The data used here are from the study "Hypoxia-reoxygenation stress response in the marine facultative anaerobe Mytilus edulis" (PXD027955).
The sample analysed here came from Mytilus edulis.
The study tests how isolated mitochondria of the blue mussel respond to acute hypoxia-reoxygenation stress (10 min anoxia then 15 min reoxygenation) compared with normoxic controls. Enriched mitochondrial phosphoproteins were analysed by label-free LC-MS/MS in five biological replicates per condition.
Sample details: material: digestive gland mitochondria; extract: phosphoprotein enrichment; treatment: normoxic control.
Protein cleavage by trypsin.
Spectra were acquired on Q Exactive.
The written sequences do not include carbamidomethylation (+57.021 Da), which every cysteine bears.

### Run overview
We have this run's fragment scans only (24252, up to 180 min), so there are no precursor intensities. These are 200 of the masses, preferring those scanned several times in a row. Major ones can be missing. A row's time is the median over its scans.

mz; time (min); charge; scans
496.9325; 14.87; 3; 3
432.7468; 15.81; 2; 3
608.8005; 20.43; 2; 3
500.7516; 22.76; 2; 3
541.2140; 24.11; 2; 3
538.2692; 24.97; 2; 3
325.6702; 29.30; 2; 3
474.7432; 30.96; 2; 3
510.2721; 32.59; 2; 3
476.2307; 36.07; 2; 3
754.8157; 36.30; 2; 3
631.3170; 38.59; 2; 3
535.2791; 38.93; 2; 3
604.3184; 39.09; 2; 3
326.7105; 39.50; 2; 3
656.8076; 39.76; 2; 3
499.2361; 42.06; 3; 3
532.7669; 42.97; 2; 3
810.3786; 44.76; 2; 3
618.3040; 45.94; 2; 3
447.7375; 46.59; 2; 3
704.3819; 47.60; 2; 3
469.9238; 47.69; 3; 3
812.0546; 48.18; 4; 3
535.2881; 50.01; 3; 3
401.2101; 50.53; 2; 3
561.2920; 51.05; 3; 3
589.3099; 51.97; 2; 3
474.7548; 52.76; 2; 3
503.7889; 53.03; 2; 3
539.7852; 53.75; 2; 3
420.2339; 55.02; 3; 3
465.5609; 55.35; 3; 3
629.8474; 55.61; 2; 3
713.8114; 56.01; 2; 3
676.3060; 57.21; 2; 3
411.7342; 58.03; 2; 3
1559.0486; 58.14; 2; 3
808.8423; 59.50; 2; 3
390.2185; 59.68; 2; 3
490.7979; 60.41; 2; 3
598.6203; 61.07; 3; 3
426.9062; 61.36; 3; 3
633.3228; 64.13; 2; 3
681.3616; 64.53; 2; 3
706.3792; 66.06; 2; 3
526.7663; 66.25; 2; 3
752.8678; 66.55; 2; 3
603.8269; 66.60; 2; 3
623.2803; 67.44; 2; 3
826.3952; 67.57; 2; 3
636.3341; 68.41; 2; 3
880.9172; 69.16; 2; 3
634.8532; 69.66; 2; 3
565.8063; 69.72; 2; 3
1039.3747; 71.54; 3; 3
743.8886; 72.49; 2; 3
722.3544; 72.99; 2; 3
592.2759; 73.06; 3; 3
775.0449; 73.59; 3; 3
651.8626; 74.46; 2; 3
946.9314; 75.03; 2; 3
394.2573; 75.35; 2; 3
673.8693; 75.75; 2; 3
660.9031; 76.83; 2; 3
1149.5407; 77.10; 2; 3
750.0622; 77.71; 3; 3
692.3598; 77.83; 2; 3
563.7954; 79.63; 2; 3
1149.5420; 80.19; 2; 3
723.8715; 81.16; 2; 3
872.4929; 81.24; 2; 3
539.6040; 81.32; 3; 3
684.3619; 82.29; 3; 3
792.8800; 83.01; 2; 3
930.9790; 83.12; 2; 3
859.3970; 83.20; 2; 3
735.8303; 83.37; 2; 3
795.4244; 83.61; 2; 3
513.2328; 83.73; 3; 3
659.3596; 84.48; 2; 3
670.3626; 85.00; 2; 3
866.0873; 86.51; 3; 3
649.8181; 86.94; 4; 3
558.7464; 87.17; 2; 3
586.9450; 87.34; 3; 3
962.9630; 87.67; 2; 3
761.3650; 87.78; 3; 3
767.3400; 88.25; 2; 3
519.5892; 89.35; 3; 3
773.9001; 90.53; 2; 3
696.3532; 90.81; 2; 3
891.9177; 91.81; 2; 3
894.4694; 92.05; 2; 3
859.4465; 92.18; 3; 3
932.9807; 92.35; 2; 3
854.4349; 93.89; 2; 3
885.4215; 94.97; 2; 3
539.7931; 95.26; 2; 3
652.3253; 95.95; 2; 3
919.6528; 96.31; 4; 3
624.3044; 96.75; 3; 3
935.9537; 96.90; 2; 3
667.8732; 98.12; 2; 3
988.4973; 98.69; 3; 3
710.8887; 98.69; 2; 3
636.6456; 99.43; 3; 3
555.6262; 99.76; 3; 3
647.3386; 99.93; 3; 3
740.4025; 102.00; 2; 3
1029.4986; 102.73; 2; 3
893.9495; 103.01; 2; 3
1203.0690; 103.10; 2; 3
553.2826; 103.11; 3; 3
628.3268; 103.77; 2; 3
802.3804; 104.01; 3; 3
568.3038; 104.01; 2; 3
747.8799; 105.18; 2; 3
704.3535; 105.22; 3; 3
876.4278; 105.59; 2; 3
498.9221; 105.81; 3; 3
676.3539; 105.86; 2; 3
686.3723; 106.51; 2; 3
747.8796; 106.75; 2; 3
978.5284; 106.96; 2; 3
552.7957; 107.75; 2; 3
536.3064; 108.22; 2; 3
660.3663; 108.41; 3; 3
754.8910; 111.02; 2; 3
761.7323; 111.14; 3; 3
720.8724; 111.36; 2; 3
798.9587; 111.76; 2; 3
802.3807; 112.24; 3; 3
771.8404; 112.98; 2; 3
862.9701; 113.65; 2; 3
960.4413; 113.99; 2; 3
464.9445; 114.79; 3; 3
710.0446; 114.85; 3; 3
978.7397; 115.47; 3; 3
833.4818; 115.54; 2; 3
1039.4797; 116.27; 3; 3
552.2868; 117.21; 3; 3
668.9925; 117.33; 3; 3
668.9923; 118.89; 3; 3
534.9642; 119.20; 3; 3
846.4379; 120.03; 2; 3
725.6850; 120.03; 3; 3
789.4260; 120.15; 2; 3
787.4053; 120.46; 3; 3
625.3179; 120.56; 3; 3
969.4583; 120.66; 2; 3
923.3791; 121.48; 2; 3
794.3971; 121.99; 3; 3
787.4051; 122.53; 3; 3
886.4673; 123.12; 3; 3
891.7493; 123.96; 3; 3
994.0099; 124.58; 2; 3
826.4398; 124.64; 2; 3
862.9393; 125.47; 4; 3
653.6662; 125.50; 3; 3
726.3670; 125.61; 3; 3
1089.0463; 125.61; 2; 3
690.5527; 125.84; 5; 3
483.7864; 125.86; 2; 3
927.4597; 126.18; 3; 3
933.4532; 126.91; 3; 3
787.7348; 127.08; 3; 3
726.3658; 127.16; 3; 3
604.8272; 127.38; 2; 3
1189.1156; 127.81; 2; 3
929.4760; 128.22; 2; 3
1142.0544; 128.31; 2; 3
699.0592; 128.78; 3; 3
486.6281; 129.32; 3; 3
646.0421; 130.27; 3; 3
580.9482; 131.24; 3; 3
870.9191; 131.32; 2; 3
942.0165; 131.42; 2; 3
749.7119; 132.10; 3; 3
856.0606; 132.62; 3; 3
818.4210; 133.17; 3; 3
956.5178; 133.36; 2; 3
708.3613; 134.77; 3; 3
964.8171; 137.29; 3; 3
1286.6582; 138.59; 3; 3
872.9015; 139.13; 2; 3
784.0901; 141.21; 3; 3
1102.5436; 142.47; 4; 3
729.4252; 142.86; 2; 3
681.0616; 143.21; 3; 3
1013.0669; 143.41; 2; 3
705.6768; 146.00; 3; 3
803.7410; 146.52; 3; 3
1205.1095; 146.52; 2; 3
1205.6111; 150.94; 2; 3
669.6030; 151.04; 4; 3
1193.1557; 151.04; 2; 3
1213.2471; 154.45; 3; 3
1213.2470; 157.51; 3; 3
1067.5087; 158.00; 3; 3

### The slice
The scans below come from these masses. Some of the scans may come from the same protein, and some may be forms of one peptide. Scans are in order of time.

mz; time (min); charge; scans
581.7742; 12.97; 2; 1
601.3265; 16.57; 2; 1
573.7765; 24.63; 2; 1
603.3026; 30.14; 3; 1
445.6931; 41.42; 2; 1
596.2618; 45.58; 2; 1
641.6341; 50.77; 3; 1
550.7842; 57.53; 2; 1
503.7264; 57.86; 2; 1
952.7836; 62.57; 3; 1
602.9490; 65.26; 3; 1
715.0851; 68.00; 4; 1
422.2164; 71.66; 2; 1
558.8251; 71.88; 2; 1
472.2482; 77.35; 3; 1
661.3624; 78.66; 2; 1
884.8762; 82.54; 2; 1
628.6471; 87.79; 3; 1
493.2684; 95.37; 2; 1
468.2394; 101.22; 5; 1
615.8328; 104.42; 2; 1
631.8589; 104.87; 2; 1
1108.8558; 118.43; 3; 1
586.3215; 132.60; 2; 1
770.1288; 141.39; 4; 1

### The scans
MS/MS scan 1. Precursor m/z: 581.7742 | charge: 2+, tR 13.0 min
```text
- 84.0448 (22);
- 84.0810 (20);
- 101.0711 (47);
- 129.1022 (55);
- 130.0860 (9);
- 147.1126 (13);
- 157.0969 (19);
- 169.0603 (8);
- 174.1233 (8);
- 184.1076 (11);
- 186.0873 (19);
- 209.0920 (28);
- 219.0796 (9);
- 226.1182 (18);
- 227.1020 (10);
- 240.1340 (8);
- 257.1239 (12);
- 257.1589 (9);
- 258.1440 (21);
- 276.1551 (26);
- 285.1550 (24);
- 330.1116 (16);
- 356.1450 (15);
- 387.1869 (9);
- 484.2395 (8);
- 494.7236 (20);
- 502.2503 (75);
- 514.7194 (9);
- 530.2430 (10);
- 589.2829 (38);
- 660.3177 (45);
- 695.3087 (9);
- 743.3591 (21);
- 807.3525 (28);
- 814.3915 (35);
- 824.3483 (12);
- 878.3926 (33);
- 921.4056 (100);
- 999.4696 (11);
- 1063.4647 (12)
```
Putative IDs:
- VGQAM[+15.9949]ASPEEK: very strong
Source protein: Dolichyl-diphosphooligosaccharide--protein glycosyltransferase subunit STT3A (MEDL_68495, A0A8S3VH14)
Peak labels: {"147.1126": "y1+", "276.1551": "y2+", "502.2503": "y4+", "589.2829": "y5+", "660.3177": "y6+", "807.3525": "y7+", "878.3926": "y8+", "1063.4647": "y10+", "157.0969": "b2+", "285.1550": "b3+", "130.0860": "y1-NH3+", "258.1440": "y2-H2O+", "387.1869": "y3-H2O+", "484.2395": "y4-H2O+", "743.3591": "y7-CH4SO+", "814.3915": "y8-CH4SO+", "494.7236": "y9-H2O++", "999.4696": "y10-CH4SO+", "129.1022": "a2+", "257.1589": "a3+", "186.0873": "int GQ", "209.0920": "int PE-H2O", "219.0796": "int AM[+15.9949]", "227.1020": "int PE", "257.1239": "int GQA", "356.1450": "int PEE", "84.0448": "immonium E-H2O", "84.0810": "immonium K-NH3", "101.0711": "immonium Q"}

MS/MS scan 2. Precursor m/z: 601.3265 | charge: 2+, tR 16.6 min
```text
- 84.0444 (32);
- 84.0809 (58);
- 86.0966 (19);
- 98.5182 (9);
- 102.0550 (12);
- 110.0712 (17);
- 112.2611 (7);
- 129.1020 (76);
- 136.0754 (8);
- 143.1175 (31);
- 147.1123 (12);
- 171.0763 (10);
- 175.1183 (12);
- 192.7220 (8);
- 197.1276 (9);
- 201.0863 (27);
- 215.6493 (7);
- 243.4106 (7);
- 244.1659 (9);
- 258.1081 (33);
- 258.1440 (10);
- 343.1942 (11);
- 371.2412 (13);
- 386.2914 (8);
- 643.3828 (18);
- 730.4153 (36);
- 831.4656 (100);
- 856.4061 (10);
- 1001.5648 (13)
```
Putative IDs:
- AEGITSGSKPVR: strong
Source protein: Integrin alpha-2 domain-containing protein (MEDL_40391, A0A8S3T9D7)
Peak labels: {"175.1183": "y1+", "371.2412": "y3+", "643.3828": "y6+", "730.4153": "y7+", "831.4656": "y8+", "1001.5648": "y10+", "201.0863": "b2+", "258.1081": "b3+", "197.1276": "int PV", "84.0444": "immonium E-H2O", "84.0809": "immonium K-NH3", "86.0966": "immonium L/I", "102.0550": "immonium E"}

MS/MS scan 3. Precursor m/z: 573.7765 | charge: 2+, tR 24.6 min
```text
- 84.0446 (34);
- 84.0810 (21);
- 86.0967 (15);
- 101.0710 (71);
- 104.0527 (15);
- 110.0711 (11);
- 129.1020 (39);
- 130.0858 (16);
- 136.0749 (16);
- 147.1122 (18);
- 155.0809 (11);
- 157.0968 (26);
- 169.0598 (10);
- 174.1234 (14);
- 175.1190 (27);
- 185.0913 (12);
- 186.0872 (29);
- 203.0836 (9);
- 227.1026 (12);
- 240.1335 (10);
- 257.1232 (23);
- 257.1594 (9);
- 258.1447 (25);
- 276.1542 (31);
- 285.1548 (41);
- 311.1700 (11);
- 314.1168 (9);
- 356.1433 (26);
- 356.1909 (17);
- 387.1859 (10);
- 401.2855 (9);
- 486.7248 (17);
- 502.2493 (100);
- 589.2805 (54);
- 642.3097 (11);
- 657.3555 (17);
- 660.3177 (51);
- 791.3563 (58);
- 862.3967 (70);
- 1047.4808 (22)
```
Against scan 1, this peptide measures about 16.00 Da lighter. Shared peaks include scan 1's b2+, b3+, y1+, y2+, y4+, y5+ and y6+. Moved by the same mass: scan 1's y7+ to 791.3563, y8+ to 862.3967, y10+ to 1047.4808.
Putative IDs:
- VGQAMASPEEK: very strong
Source protein: Dolichyl-diphosphooligosaccharide--protein glycosyltransferase subunit STT3A (MEDL_68495, A0A8S3VH14)
Peak labels: {"147.1122": "y1+", "276.1542": "y2+", "502.2493": "y4+", "589.2805": "y5+", "660.3177": "y6+", "791.3563": "y7+", "862.3967": "y8+", "1047.4808": "y10+", "157.0968": "b2+", "285.1548": "b3+", "356.1909": "b4+", "130.0858": "y1-NH3+", "258.1447": "y2-H2O+", "387.1859": "y3-H2O+", "642.3097": "y6-H2O+", "486.7248": "y9-H2O++", "129.1020": "a2+", "257.1594": "a3+", "185.0913": "int SP", "186.0872": "int GQ", "203.0836": "int AM", "227.1026": "int PE", "257.1232": "int GQA", "356.1433": "int PEE", "84.0446": "immonium E-H2O", "84.0810": "immonium K-NH3", "101.0710": "immonium Q", "104.0527": "immonium M"}

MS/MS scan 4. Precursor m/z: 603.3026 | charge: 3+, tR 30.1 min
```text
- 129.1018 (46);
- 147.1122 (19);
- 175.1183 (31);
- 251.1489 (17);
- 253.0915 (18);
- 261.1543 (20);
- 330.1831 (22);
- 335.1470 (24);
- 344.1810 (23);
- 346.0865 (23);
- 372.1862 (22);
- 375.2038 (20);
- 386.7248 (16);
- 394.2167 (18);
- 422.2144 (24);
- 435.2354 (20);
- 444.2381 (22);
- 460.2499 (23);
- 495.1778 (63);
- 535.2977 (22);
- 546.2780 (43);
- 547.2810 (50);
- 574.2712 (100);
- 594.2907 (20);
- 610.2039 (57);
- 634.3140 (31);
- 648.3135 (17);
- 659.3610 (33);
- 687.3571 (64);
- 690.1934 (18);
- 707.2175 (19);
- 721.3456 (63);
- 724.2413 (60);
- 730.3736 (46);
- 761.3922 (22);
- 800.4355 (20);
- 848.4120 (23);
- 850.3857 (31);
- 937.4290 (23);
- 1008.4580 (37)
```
Putative IDs:
- LAHDHILSAESSSAQNK: very strong
Source protein: RAB8A (MEDL_5501, A0A8S3Q4M6)
Peak labels: {"147.1122": "y1+", "261.1543": "y2+", "460.2499": "y4+", "547.2810": "y5+", "634.3140": "y6+", "721.3456": "y7+", "850.3857": "y8+", "1008.4580": "y10+", "574.2712": "b5+", "687.3571": "b6+", "344.1810": "b6++", "800.4355": "b7+", "444.2381": "b8++", "129.1018": "y1-H2O+", "372.1862": "y3-NH3+", "435.2354": "b8-H2O++", "546.2780": "a5+", "659.3610": "a6+", "251.1489": "int HI", "253.0915": "int HD"}

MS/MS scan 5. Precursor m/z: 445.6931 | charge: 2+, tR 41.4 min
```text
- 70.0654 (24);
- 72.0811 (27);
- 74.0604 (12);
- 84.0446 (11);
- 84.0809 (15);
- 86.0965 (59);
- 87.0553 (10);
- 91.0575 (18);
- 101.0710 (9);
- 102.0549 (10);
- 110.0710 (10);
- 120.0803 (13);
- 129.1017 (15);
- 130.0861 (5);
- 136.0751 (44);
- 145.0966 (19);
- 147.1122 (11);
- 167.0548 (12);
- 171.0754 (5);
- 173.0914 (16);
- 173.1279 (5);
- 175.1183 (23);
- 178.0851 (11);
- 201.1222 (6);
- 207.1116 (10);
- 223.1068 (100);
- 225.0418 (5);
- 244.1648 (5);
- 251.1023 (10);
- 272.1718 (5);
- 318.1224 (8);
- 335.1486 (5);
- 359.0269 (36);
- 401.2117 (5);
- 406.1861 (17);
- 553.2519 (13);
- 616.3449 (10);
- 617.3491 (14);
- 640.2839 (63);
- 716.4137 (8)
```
Putative IDs:
- SYSFACR: very strong
Source protein: Uncharacterized protein (MEDL_55394, A0A8S3UHJ9)
Peak labels: {"175.1183": "y1+", "335.1486": "y2+", "406.1861": "y3+", "553.2519": "y4+", "640.2839": "y5+", "251.1023": "b2+", "318.1224": "y2-NH3+", "223.1068": "a2+", "120.0803": "immonium F", "136.0751": "immonium Y"}

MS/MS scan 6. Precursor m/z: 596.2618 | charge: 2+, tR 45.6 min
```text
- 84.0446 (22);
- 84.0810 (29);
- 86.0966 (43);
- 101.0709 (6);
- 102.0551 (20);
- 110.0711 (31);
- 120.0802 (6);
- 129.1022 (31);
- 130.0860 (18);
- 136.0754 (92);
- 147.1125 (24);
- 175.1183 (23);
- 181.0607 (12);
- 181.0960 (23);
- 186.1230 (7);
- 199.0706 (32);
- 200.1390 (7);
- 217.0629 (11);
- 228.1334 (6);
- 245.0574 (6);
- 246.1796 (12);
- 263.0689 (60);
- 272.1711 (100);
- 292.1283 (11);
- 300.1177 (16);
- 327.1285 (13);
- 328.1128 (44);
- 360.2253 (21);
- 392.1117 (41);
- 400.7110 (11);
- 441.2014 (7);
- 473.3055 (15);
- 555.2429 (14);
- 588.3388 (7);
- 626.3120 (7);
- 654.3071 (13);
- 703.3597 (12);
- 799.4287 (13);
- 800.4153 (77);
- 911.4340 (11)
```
Putative IDs:
- M[+15.9949]DEPN[+0.9840]DINVK: very strong
Source protein: Uncharacterized protein (MEDL_41114, A0A8S3TCP7)
Peak labels: {"147.1125": "y1+", "246.1796": "y2+", "360.2253": "y3+", "473.3055": "y4+", "588.3388": "y5+", "703.3597": "y6+", "800.4153": "y7+", "400.7110": "y7++", "263.0689": "b2+", "392.1117": "b3+", "129.1022": "y1-H2O+", "130.0860": "y1-NH3+", "911.4340": "y8-H2O+", "199.0706": "b2-CH4SO+", "245.0574": "b2-H2O+", "328.1128": "b3-CH4SO+", "555.2429": "int PN[+0.9840]DIN", "654.3071": "int PN[+0.9840]DINV", "84.0446": "immonium E-H2O", "84.0810": "immonium K-NH3", "86.0966": "immonium L/I", "102.0551": "immonium E"}

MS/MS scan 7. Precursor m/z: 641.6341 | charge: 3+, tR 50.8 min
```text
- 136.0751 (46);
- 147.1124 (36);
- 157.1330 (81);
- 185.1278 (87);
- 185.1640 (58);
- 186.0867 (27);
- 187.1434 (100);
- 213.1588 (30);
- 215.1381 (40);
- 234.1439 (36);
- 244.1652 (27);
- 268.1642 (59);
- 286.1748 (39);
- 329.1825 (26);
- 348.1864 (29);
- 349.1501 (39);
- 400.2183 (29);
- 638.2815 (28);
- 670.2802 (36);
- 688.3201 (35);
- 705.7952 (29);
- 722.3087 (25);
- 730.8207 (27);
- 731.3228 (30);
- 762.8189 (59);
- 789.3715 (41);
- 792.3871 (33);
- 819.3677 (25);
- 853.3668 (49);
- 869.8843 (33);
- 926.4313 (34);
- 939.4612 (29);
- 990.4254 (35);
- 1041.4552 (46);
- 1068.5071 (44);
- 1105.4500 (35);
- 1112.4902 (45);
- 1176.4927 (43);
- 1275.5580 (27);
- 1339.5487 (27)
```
Putative IDs:
- LATLNAYADHTEM[+15.9949]QNSK: very strong
Source protein: Uncharacterized protein (MEDL_41114, A0A8S3TCP7)
Peak labels: {"147.1124": "y1+", "234.1439": "y2+", "348.1864": "y3+", "853.3668": "y7+", "990.4254": "y8+", "1105.4500": "y9+", "1176.4927": "y10+", "1339.5487": "y11+", "670.2802": "y11++", "705.7952": "y12++", "762.8189": "y13++", "819.3677": "y14++", "869.8843": "y15++", "185.1278": "b2+", "286.1748": "b3+", "688.3201": "y6-CH4SO+", "789.3715": "y7-CH4SO+", "926.4313": "y8-CH4SO+", "1041.4552": "y9-CH4SO+", "1112.4902": "y10-CH4SO+", "1275.5580": "y11-CH4SO+", "638.2815": "y11-CH4SO++", "730.8207": "y13-CH4SO++", "268.1642": "b3-H2O+", "157.1330": "a2+", "186.0867": "int NA", "187.1434": "int TL-CO", "215.1381": "int TL", "329.1825": "int TLN", "349.1501": "int NAY", "400.2183": "int ATLN", "136.0751": "immonium Y", "731.3228": "y13-CH4SO++ isotope"}

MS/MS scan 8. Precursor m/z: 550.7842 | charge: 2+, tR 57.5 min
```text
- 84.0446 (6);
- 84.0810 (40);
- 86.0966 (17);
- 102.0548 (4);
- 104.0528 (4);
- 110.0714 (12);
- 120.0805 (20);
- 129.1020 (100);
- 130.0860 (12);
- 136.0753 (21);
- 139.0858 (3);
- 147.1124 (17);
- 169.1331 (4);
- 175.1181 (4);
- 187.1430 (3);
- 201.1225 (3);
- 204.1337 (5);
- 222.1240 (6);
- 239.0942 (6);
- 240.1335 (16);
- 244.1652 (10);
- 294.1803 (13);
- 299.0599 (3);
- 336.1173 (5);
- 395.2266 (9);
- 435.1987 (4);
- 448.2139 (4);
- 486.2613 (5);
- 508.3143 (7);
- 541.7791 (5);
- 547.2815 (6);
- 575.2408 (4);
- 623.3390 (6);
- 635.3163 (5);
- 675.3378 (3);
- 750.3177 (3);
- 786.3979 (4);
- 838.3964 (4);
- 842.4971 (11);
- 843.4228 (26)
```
Putative IDs:
- EKGYDLTFK: very strong
Source protein: Dolichyl-diphosphooligosaccharide--protein glycosyltransferase 48 kDa subunit (MEDL_40754, A0A8S3T8M1)
Peak labels: {"147.1124": "y1+", "294.1803": "y2+", "395.2266": "y3+", "508.3143": "y4+", "623.3390": "y5+", "786.3979": "y6+", "843.4228": "y7+", "486.2613": "y8++", "129.1020": "y1-H2O+", "130.0860": "y1-NH3+", "240.1335": "b2-H2O+", "575.2408": "b5-H2O+", "102.0548": "a1+", "541.7791": "prec-H2O++", "336.1173": "int GYD", "84.0446": "immonium E-H2O", "84.0810": "immonium K-NH3", "86.0966": "immonium L/I", "120.0805": "immonium F", "136.0753": "immonium Y"}

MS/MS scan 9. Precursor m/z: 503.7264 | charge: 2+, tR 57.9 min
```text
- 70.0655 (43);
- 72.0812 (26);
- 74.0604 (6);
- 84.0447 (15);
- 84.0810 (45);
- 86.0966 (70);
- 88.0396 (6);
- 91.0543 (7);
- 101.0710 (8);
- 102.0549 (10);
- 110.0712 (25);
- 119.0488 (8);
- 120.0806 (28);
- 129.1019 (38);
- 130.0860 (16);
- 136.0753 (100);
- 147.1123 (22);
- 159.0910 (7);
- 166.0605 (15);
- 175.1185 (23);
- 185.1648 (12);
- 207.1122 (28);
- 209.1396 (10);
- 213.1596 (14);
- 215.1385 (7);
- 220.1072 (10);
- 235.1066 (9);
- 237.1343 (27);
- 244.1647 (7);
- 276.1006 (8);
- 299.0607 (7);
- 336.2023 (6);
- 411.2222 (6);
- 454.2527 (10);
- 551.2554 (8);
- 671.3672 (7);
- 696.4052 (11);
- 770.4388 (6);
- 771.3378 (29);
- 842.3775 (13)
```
Putative IDs:
- YAGYNFDR at M+1: moderate
Source protein: Stress-activated protein kinase JNK (MEDL_45742, A0A8S3THX6), if the peptide is right
Peak labels: {"175.1185": "y1+", "551.2554": "y4+", "771.3378": "y6+", "842.3775": "y7+", "235.1066": "b2+", "207.1122": "a2+", "88.0396": "immonium D", "120.0806": "immonium F", "136.0753": "immonium Y"}

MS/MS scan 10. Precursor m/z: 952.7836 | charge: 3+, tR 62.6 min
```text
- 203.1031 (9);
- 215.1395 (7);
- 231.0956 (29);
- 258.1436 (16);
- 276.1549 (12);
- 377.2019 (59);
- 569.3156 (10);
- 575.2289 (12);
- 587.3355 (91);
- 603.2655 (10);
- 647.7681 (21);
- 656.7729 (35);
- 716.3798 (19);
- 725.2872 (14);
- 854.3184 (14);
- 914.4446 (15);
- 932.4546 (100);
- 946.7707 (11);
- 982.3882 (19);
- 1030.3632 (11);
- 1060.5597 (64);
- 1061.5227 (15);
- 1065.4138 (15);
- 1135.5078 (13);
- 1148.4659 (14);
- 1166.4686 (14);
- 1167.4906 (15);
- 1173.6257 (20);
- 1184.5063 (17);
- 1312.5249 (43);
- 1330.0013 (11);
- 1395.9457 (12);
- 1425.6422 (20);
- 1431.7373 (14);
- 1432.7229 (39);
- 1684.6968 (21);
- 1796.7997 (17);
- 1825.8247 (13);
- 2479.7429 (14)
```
Putative IDs:
- TEENNHEQTTQIEEIKTDEPITEK: very strong
Source protein: Uncharacterized protein (MEDL_41114, A0A8S3TCP7)
Peak labels: {"276.1549": "y2+", "377.2019": "y3+", "587.3355": "y5+", "716.3798": "y6+", "932.4546": "y8+", "1060.5597": "y9+", "1173.6257": "y10+", "1431.7373": "y12+", "231.0956": "b2+", "725.2872": "b6+", "854.3184": "b7+", "982.3882": "b8+", "1312.5249": "b11+", "656.7729": "b11++", "1425.6422": "b12+", "1796.7997": "b15+", "1135.5078": "b19++", "258.1436": "y2-H2O+", "914.4446": "y8-H2O+", "1065.4138": "b9-H2O+", "1166.4686": "b10-H2O+", "647.7681": "b11-H2O++", "203.1031": "a2+", "946.7707": "prec-H2O+++", "215.1395": "int IT"}

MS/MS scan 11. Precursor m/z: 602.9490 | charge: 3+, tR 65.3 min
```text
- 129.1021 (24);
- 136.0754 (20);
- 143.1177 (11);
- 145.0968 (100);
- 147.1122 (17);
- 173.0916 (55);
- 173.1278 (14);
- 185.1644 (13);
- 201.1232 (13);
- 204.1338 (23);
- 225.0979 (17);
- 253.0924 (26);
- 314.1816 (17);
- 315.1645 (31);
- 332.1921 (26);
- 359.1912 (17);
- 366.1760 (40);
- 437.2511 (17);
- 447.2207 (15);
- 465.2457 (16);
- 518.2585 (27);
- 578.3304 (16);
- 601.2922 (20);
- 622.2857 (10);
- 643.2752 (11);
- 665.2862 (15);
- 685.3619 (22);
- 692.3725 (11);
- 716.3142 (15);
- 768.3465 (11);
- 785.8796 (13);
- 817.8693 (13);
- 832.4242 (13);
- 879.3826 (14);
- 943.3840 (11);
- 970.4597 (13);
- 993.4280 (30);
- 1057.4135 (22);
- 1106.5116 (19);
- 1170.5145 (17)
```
Putative IDs:
- TAVIDHLNYDM[+15.9949]ADQGK: very strong
Source protein: Dolichyl-diphosphooligosaccharide--protein glycosyltransferase 48 kDa subunit (MEDL_40754, A0A8S3T8M1)
Peak labels: {"147.1122": "y1+", "204.1338": "y2+", "332.1921": "y3+", "447.2207": "y4+", "518.2585": "y5+", "665.2862": "y6+", "943.3840": "y8+", "1057.4135": "y9+", "1170.5145": "y10+", "768.3465": "y13++", "817.8693": "y14++", "173.0916": "b2+", "129.1021": "y1-H2O+", "314.1816": "y3-H2O+", "315.1645": "y3-NH3+", "601.2922": "y6-CH4SO+", "716.3142": "y7-CH4SO+", "879.3826": "y8-CH4SO+", "993.4280": "y9-CH4SO+", "1106.5116": "y10-CH4SO+", "785.8796": "y14-CH4SO++", "145.0968": "a2+", "225.0979": "int DH-CO", "253.0924": "int DH", "366.1760": "int IDH", "465.2457": "int VIDH", "136.0754": "immonium Y"}

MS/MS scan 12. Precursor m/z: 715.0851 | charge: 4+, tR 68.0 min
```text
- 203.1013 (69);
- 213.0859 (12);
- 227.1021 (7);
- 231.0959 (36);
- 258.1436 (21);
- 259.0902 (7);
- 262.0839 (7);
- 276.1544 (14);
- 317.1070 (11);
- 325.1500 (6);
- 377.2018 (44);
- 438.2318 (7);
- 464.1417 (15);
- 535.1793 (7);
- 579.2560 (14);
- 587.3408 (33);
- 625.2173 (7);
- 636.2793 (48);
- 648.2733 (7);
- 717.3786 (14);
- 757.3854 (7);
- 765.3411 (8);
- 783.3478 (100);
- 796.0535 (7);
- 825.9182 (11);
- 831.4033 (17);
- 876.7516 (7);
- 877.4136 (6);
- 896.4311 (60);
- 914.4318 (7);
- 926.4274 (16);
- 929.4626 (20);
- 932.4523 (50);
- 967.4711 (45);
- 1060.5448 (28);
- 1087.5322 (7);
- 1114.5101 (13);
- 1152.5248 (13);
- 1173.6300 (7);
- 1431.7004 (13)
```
Putative IDs:
- TEEN[+0.9840]NHEQTTQIEEIKTDEPITEK: weak
- TEENN[+0.9840]HEQTTQIEEIKTDEPITEK: very weak
- TEENNHEQ[+0.9840]TTQIEEIKTDEPITEK: very weak
- TEENNHEQTTQ[+0.9840]IEEIKTDEPITEK: very weak
Source protein: Uncharacterized protein (MEDL_41114, A0A8S3TCP7)
Peak labels under the best match: {"276.1544": "y2+", "377.2018": "y3+", "587.3408": "y5+", "831.4033": "y7+", "932.4523": "y8+", "1060.5448": "y9+", "1173.6300": "y10+", "1431.7004": "y12+", "231.0959": "b2+", "258.1436": "y2-H2O+", "914.4318": "y8-H2O+", "929.4626": "y16-NH3++", "213.0859": "b2-H2O+", "203.1013": "a2+", "227.1021": "int EP", "259.0902": "int EE"}

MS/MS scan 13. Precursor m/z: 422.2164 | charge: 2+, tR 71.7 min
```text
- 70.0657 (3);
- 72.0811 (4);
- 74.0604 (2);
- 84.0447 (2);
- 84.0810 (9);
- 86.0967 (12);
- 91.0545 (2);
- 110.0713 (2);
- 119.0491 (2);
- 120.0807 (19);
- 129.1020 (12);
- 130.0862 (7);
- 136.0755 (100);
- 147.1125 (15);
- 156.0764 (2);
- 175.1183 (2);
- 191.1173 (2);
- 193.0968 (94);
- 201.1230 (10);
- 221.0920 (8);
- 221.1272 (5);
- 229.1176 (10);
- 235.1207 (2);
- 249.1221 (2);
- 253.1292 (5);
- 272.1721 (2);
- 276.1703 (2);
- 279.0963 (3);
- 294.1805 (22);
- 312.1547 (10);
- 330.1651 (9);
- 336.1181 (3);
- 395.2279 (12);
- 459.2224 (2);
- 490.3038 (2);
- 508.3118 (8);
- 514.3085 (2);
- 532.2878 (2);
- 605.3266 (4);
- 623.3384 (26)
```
Against scan 8, this peptide measures about 257.14 Da lighter. Recurring here: that scan's y1+, y2+, y3+, y4+ and y5+.
Putative IDs:
- GYDLTFK: very strong
Source protein: Dolichyl-diphosphooligosaccharide--protein glycosyltransferase 48 kDa subunit (MEDL_40754, A0A8S3T8M1)
Peak labels: {"147.1125": "y1+", "294.1805": "y2+", "395.2279": "y3+", "508.3118": "y4+", "623.3384": "y5+", "221.0920": "b2+", "336.1181": "b3+", "129.1020": "y1-H2O+", "130.0862": "y1-NH3+", "276.1703": "y2-H2O+", "490.3038": "y4-H2O+", "605.3266": "y5-H2O+", "193.0968": "a2+", "201.1230": "int DL-CO", "221.1272": "int TF-CO", "229.1176": "int DL", "249.1221": "int TF", "279.0963": "int YD", "312.1547": "int DLT-H2O", "330.1651": "int DLT", "74.0604": "immonium T", "84.0810": "immonium K-NH3", "86.0967": "immonium L/I", "120.0807": "immonium F", "136.0755": "immonium Y"}

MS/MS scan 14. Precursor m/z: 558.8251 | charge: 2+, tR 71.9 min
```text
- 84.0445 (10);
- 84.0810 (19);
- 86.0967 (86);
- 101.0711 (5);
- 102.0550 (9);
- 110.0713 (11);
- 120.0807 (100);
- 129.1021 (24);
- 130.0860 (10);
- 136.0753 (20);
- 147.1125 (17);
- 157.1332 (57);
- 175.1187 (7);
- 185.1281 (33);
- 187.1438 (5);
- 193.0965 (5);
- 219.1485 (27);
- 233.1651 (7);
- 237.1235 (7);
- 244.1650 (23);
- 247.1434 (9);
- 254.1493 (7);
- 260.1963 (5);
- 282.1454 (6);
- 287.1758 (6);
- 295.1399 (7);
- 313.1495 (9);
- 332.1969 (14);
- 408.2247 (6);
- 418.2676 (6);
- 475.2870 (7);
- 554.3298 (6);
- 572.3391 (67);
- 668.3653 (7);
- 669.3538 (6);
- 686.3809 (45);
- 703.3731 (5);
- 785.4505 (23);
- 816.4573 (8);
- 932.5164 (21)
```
Putative IDs:
- ALFVNPGGTIK: very strong
Source protein: Integrin alpha-2 domain-containing protein (MEDL_40391, A0A8S3T9D7)
Peak labels: {"147.1125": "y1+", "260.1963": "y2+", "418.2676": "y4+", "475.2870": "y5+", "572.3391": "y6+", "686.3809": "y7+", "785.4505": "y8+", "932.5164": "y9+", "185.1281": "b2+", "332.1969": "b3+", "129.1021": "y1-H2O+", "130.0860": "y1-NH3+", "554.3298": "y6-H2O+", "668.3653": "y7-H2O+", "669.3538": "y7-NH3+", "157.1332": "a2+", "219.1485": "int FV-CO", "247.1434": "int FV", "313.1495": "int PGGT", "84.0810": "immonium K-NH3", "86.0967": "immonium L/I", "120.0807": "immonium F"}

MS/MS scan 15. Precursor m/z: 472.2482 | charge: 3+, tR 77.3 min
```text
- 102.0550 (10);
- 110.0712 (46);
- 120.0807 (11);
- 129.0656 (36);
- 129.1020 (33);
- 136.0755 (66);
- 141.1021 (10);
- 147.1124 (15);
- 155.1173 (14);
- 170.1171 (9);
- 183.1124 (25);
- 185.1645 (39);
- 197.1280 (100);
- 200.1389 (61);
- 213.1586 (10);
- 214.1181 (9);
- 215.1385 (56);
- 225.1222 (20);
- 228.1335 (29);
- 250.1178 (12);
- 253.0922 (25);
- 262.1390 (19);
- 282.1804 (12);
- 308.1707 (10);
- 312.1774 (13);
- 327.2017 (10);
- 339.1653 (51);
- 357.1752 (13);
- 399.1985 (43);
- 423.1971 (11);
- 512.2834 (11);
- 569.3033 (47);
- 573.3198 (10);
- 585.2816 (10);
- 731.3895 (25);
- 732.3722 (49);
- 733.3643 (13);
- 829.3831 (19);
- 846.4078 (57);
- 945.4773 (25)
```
Putative IDs:
- EINLVNYGLHDK: very strong
Source protein: Uncharacterized protein (MEDL_41114, A0A8S3TCP7)
Peak labels: {"147.1124": "y1+", "262.1390": "y2+", "399.1985": "y3+", "512.2834": "y4+", "569.3033": "y5+", "732.3722": "y6+", "846.4078": "y7+", "945.4773": "y8+", "357.1752": "b3+", "129.1020": "y1-H2O+", "829.3831": "y7-NH3+", "225.1222": "b2-H2O+", "339.1653": "b3-H2O+", "102.0550": "a1+", "215.1385": "a2+", "185.1645": "int LV-CO", "200.1389": "int IN-CO", "213.1586": "int LV", "214.1181": "int VN", "228.1335": "int IN", "253.0922": "int HD", "308.1707": "int GLH", "327.2017": "int NLV", "423.1971": "int GLHD", "110.0712": "immonium H", "136.0755": "immonium Y"}

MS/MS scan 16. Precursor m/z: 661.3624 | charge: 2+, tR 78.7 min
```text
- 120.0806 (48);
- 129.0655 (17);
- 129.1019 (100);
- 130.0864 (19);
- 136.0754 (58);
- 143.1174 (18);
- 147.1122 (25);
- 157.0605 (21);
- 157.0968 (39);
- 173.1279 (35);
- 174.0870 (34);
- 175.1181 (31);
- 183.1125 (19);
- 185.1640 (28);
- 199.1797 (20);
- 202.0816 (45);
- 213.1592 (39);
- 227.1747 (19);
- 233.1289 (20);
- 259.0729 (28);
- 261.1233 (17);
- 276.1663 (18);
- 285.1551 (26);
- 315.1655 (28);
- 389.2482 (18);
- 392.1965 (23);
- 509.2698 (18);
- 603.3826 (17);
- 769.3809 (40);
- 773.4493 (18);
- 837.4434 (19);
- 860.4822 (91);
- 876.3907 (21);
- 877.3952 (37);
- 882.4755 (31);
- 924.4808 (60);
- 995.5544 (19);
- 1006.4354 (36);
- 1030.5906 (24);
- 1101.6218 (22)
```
Putative IDs:
- GVAGISSM[+15.9949]LTLTR: very strong
Source protein: Acyl-CoA dehydrogenase family member 11 (MEDL_67430, A0A8S3VH60)
Peak labels: {"175.1181": "y1+", "276.1663": "y2+", "389.2482": "y3+", "603.3826": "y5+", "837.4434": "y7+", "924.4808": "y8+", "157.0968": "b2+", "285.1551": "b4+", "773.4493": "y7-CH4SO+", "860.4822": "y8-CH4SO+", "1030.5906": "y10-CH4SO+", "1101.6218": "y11-CH4SO+", "129.1019": "a2+"}

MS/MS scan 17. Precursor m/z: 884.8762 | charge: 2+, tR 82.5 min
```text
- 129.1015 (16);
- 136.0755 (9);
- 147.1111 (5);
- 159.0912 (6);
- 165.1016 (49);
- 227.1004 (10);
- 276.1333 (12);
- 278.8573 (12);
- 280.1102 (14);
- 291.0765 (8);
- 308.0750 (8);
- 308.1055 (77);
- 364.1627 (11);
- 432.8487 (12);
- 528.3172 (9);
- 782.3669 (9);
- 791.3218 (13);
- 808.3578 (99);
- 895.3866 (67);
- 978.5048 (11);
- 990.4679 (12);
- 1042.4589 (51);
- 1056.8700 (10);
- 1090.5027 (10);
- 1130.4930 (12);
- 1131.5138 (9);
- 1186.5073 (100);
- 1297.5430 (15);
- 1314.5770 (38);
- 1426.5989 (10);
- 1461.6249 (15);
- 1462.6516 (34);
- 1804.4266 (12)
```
Putative IDs:
- FCFQGSFSPSTCTSR: strong
Source protein: Uncharacterized protein (MEDL_55394, A0A8S3UHJ9)
Peak labels: {"808.3578": "y7+", "895.3866": "y8+", "1042.4589": "y9+", "1186.5073": "y11+", "1314.5770": "y12+", "1461.6249": "y13+", "308.1055": "b2+", "791.3218": "y7-NH3+", "1297.5430": "y12-NH3+", "280.1102": "a2+", "276.1333": "int FQ"}

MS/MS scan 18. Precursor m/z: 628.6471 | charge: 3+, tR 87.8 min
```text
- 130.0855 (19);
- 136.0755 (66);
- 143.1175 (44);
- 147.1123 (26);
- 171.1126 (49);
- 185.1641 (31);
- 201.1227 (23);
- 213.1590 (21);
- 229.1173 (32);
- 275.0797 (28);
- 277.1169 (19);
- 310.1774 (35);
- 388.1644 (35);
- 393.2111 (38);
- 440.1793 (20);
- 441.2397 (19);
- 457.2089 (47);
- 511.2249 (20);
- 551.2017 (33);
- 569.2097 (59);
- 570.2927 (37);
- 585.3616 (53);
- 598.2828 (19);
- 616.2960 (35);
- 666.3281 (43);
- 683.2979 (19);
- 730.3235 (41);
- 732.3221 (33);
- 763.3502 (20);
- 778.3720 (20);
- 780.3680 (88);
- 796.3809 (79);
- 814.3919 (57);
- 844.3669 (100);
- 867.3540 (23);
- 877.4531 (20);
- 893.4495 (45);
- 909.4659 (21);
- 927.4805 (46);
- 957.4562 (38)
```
Putative IDs:
- IDKDGSPTLLNCLM[+15.9949]YK: very strong
Source protein: Dolichyl-diphosphooligosaccharide--protein glycosyltransferase subunit STT3A (MEDL_68495, A0A8S3VH14)
Peak labels: {"147.1123": "y1+", "310.1774": "y2+", "457.2089": "y3+", "570.2927": "y4+", "730.3235": "y5+", "844.3669": "y6+", "957.4562": "y7+", "229.1173": "b2+", "616.2960": "b6+", "814.3919": "b8+", "927.4805": "b9+", "130.0855": "y1-NH3+", "393.2111": "y3-CH4SO+", "440.1793": "y3-NH3+", "666.3281": "y5-CH4SO+", "780.3680": "y6-CH4SO+", "893.4495": "y7-CH4SO+", "598.2828": "b6-H2O+", "796.3809": "b8-H2O+", "909.4659": "b9-H2O+", "201.1227": "a2+", "275.0797": "int NC", "388.1644": "int LNC", "136.0755": "immonium Y"}

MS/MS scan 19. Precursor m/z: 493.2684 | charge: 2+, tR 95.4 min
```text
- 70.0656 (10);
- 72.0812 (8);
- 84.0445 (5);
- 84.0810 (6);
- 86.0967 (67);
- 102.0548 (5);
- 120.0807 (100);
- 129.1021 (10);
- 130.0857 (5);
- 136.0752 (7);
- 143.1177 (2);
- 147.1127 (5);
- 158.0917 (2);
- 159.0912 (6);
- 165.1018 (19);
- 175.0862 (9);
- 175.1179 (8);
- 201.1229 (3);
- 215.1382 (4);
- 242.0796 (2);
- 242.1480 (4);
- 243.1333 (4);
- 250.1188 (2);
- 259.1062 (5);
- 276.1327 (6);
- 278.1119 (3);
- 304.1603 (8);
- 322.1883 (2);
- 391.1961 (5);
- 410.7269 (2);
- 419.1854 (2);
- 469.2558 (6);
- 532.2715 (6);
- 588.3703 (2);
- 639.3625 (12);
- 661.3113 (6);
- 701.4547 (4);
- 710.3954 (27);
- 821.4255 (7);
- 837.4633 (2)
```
Putative IDs:
- FQAGLFFR: very strong
Source protein: Uncharacterized protein (MEDL_55394, A0A8S3UHJ9)
Peak labels: {"175.1179": "y1+", "322.1883": "y2+", "469.2558": "y3+", "639.3625": "y5+", "710.3954": "y6+", "276.1327": "b2+", "158.0917": "y1-NH3+", "821.4255": "y7-NH3+", "259.1062": "b2-NH3+", "242.1480": "int AGL", "84.0445": "immonium Q-NH3", "86.0967": "immonium L/I", "120.0807": "immonium F"}

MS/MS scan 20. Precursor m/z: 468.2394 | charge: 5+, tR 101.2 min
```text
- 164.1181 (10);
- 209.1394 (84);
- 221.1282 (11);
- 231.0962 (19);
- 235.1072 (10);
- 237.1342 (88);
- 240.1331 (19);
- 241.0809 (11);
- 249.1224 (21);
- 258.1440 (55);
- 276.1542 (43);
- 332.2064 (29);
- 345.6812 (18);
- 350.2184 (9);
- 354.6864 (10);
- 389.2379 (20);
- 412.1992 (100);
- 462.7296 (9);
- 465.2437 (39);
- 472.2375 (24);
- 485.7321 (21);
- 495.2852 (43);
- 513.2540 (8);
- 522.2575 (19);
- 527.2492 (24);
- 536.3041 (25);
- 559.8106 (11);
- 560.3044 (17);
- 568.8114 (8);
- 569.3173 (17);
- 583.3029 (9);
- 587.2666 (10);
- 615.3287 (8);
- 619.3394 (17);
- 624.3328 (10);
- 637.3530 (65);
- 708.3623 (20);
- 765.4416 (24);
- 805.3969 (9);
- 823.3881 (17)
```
Putative IDs: unassigned

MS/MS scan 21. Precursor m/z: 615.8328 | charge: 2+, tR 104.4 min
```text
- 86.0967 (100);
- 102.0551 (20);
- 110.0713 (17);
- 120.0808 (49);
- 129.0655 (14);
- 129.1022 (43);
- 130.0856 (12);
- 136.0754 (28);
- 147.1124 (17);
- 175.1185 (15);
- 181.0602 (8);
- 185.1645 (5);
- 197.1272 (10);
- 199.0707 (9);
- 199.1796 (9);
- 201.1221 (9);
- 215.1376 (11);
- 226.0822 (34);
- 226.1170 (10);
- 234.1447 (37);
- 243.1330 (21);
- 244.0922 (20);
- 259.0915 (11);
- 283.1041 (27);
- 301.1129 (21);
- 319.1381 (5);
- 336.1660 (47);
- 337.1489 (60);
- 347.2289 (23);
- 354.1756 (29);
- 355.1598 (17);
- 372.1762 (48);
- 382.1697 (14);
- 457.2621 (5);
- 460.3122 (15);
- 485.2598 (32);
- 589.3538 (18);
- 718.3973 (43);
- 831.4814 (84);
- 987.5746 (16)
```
Putative IDs:
- ENGVLEELISK: very strong
Source protein: Uncharacterized protein (MEDL_55394, A0A8S3UHJ9)
Peak labels: {"147.1124": "y1+", "234.1447": "y2+", "347.2289": "y3+", "460.3122": "y4+", "589.3538": "y5+", "718.3973": "y6+", "831.4814": "y7+", "987.5746": "y9+", "244.0922": "b2+", "301.1129": "b3+", "129.1022": "y1-H2O+", "130.0856": "y1-NH3+", "457.2621": "y8-NH3++", "226.0822": "b2-H2O+", "283.1041": "b3-H2O+", "382.1697": "b4-H2O+", "102.0551": "a1+", "201.1221": "int IS", "215.1376": "int LE-CO", "243.1330": "int LE", "259.0915": "int EE", "372.1762": "int LEE", "485.2598": "int LEEL", "86.0967": "immonium L/I"}

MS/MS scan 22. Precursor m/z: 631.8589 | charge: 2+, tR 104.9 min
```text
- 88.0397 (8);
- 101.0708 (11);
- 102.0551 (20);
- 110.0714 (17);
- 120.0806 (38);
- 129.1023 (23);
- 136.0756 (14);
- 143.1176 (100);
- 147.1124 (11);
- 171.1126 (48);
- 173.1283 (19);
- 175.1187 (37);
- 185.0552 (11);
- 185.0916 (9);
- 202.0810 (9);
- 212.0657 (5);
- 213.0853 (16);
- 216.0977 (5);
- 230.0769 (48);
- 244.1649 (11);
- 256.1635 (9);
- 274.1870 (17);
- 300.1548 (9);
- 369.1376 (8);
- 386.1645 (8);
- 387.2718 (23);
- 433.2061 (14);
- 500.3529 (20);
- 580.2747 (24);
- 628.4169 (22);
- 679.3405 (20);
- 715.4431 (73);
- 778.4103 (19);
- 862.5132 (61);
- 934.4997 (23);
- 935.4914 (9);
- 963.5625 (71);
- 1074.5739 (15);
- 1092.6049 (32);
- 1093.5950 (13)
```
Putative IDs:
- GLETFSQIIVR: very strong
Source protein: Beta-hexosaminidase (MEDL_60357, A0A8S3UT24)
Peak labels: {"175.1187": "y1+", "274.1870": "y2+", "387.2718": "y3+", "500.3529": "y4+", "628.4169": "y5+", "715.4431": "y6+", "862.5132": "y7+", "963.5625": "y8+", "1092.6049": "y9+", "171.1126": "b2+", "300.1548": "b3+", "143.1176": "a2+", "216.0977": "int SQ", "101.0708": "immonium Q", "102.0551": "immonium E", "120.0806": "immonium F"}
Probably mixed in: DNVGVVVFGNDK, 2+, precursor 631.82. Ions: y1+ 147.1124, b2+ 230.0769, b4+ 386.1645, y4+ 433.2061, y5+ 580.2747, y6+ 679.3405, y7+ 778.4103, y9+ 934.4997

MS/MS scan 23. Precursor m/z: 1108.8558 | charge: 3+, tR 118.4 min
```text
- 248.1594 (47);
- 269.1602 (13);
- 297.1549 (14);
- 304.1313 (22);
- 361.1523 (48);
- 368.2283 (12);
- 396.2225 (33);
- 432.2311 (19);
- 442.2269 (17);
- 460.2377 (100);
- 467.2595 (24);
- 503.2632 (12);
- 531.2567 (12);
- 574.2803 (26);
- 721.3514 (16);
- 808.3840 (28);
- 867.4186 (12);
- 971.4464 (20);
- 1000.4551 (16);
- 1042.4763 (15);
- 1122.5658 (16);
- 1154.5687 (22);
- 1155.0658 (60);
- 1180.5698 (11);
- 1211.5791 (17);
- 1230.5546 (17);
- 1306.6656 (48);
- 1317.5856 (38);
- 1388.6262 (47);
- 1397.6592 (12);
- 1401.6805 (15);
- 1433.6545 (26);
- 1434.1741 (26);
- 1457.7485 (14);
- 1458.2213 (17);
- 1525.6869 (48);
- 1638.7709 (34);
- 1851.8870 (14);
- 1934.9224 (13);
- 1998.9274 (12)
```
Putative IDs:
- GVGM[+15.9949]VADQENPLVM[+15.9949]NVLHASSTAYSFNPDTK: very strong
Source protein: Dolichyl-diphosphooligosaccharide--protein glycosyltransferase 48 kDa subunit (MEDL_40754, A0A8S3T8M1)
Peak labels: {"248.1594": "y2+", "460.2377": "y4+", "574.2803": "y5+", "721.3514": "y6+", "808.3840": "y7+", "971.4464": "y8+", "1042.4763": "y9+", "1230.5546": "y11+", "1317.5856": "y12+", "1388.6262": "y13+", "1525.6869": "y14+", "1638.7709": "y15+", "1851.8870": "y17+", "1998.9274": "y18+", "1154.5687": "y21++", "1211.5791": "y22++", "1397.6592": "y25++", "361.1523": "b4+", "531.2567": "b6+", "442.2269": "y4-H2O+", "1934.9224": "y18-CH4SO+", "1122.5658": "y21-CH4SO++", "297.1549": "b4-CH4SO+", "396.2225": "b5-CH4SO+", "467.2595": "b6-CH4SO+", "503.2632": "a6+", "304.1313": "int VGM[+15.9949]", "1155.0658": "y21++ isotope"}

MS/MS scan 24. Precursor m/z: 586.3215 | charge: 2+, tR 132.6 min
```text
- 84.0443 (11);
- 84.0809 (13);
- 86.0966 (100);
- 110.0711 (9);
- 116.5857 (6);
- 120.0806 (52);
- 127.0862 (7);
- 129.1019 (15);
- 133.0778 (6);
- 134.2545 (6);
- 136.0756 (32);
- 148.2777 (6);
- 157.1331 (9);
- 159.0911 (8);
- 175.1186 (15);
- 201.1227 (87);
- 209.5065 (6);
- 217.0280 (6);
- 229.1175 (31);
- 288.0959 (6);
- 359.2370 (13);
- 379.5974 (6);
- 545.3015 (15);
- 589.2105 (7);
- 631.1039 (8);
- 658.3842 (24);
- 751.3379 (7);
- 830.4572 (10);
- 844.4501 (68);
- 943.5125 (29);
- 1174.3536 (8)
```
Putative IDs:
- DLVGELADAIR: very strong
Source protein: alpha-L-fucosidase (MEDL_59977, A0A8S3UQZ2)
Peak labels: {"175.1186": "y1+", "359.2370": "y3+", "545.3015": "y5+", "658.3842": "y6+", "844.4501": "y8+", "943.5125": "y9+", "229.1175": "b2+", "201.1227": "a2+", "84.0443": "immonium E-H2O", "86.0966": "immonium L/I"}

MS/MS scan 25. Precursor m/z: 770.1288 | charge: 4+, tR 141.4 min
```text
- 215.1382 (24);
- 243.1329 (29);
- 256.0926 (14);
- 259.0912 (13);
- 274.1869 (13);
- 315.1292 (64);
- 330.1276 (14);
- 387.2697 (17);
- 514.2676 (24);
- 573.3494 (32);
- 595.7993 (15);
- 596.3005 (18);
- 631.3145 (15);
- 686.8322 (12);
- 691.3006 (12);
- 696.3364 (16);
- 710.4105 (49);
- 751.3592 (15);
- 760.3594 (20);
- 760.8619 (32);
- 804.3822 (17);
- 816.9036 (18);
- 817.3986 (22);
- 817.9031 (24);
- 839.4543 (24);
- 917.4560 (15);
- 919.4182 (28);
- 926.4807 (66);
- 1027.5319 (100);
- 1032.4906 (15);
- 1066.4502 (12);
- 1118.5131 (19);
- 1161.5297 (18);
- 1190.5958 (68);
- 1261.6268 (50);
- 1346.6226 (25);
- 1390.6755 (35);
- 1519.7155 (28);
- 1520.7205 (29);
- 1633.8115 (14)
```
Putative IDs:
- NAEIGNKDFELDVLEEAYTSEHWLVR: very strong
Source protein: Dolichyl-diphosphooligosaccharide--protein glycosyltransferase subunit STT3A (MEDL_68495, A0A8S3VH14)
Peak labels: {"274.1869": "y2+", "387.2697": "y3+", "573.3494": "y4+", "710.4105": "y5+", "839.4543": "y6+", "926.4807": "y7+", "1027.5319": "y8+", "514.2676": "y8++", "1190.5958": "y9+", "595.7993": "y9++", "1261.6268": "y10+", "631.3145": "y10++", "1390.6755": "y11+", "1519.7155": "y12+", "760.3594": "y12++", "816.9036": "y13++", "315.1292": "b3+", "1118.5131": "b10+", "1346.6226": "b12+", "686.8322": "y11-H2O++", "751.3592": "y12-H2O++", "215.1382": "int EI-CO", "243.1329": "int EI", "259.0912": "int EE", "330.1276": "int EEA", "596.3005": "y9++ isotope", "760.8619": "y12++ isotope", "817.3986": "y13++ isotope", "817.9031": "y13++ 2nd isotope", "1520.7205": "y12+ isotope"}

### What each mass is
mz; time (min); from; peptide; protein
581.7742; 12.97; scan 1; VGQAM[+15.9949]ASPEEK; Dolichyl-diphosphooligosaccharide--protein glycosyltransferase subunit STT3A (A0A8S3VH14)
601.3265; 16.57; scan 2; AEGITSGSKPVR; Integrin alpha-2 domain-containing protein (A0A8S3T9D7)
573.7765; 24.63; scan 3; VGQAMASPEEK; Dolichyl-diphosphooligosaccharide--protein glycosyltransferase subunit STT3A (A0A8S3VH14)
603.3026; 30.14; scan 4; LAHDHILSAESSSAQNK; RAB8A (A0A8S3Q4M6)
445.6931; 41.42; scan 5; SYSFACR; Uncharacterized protein (A0A8S3UHJ9)
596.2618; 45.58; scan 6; M[+15.9949]DEPN[+0.9840]DINVK; Uncharacterized protein (A0A8S3TCP7)
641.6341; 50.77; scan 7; LATLNAYADHTEM[+15.9949]QNSK; Uncharacterized protein (A0A8S3TCP7)
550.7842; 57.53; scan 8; EKGYDLTFK; Dolichyl-diphosphooligosaccharide--protein glycosyltransferase 48 kDa subunit (A0A8S3T8M1)
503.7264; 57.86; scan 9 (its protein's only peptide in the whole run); YAGYNFDR at M+1 (uncertain); Stress-activated protein kinase JNK (A0A8S3THX6), if the peptide is right (rests on one peptide)
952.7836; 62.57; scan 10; TEENNHEQTTQIEEIKTDEPITEK; Uncharacterized protein (A0A8S3TCP7)
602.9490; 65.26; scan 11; TAVIDHLNYDM[+15.9949]ADQGK; Dolichyl-diphosphooligosaccharide--protein glycosyltransferase 48 kDa subunit (A0A8S3T8M1)
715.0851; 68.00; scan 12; TEEN[+0.9840]NHEQTTQIEEIKTDEPITEK (uncertain); Uncharacterized protein (A0A8S3TCP7)
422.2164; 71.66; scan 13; GYDLTFK; Dolichyl-diphosphooligosaccharide--protein glycosyltransferase 48 kDa subunit (A0A8S3T8M1)
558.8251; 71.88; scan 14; ALFVNPGGTIK; Integrin alpha-2 domain-containing protein (A0A8S3T9D7)
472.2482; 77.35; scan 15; EINLVNYGLHDK; Uncharacterized protein (A0A8S3TCP7)
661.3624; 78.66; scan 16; GVAGISSM[+15.9949]LTLTR; Acyl-CoA dehydrogenase family member 11 (A0A8S3VH60)
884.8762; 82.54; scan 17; FCFQGSFSPSTCTSR; Uncharacterized protein (A0A8S3UHJ9)
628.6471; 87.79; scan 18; IDKDGSPTLLNCLM[+15.9949]YK; Dolichyl-diphosphooligosaccharide--protein glycosyltransferase subunit STT3A (A0A8S3VH14)
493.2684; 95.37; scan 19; FQAGLFFR; Uncharacterized protein (A0A8S3UHJ9)
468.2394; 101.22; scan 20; no label; -
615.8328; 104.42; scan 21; ENGVLEELISK; Uncharacterized protein (A0A8S3UHJ9)
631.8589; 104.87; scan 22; GLETFSQIIVR; Beta-hexosaminidase (A0A8S3UT24)
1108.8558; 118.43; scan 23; GVGM[+15.9949]VADQENPLVM[+15.9949]NVLHASSTAYSFNPDTK; Dolichyl-diphosphooligosaccharide--protein glycosyltransferase 48 kDa subunit (A0A8S3T8M1)
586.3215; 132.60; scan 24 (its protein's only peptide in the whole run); DLVGELADAIR; alpha-L-fucosidase (A0A8S3UQZ2) (rests on one peptide)
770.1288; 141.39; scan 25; NAEIGNKDFELDVLEEAYTSEHWLVR; Dolichyl-diphosphooligosaccharide--protein glycosyltransferase subunit STT3A (A0A8S3VH14)

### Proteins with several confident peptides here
- Scans 1, 3, 18 and 25: 3 peptides of Dolichyl-diphosphooligosaccharide--protein glycosyltransferase subunit STT3A (MEDL_68495, A0A8S3VH14). These scans cover residues 953-963, 1024-1039 and 1063-1088 of its 1100 residues.
- Scans 2 and 14: 2 peptides of Integrin alpha-2 domain-containing protein (MEDL_40391, A0A8S3T9D7). These scans cover residues 343-354 and 544-554 of its 1104 residues.
- Scans 5, 17, 19 and 21: 4 peptides of Uncharacterized protein (MEDL_55394, A0A8S3UHJ9). These scans cover residues 205-219, 357-363, 383-393 and 418-425 of its 513 residues.
- Scans 6, 7, 10, 12 and 15: 4 peptides of Uncharacterized protein (MEDL_41114, A0A8S3TCP7). These scans cover residues 24-57, 214-225 and 279-295 of its 303 residues.
- Scans 8, 11, 13 and 23: 4 peptides of Dolichyl-diphosphooligosaccharide--protein glycosyltransferase 48 kDa subunit (MEDL_40754, A0A8S3T8M1). These scans cover residues 49-57, 134-149 and 179-209 of its 437 residues.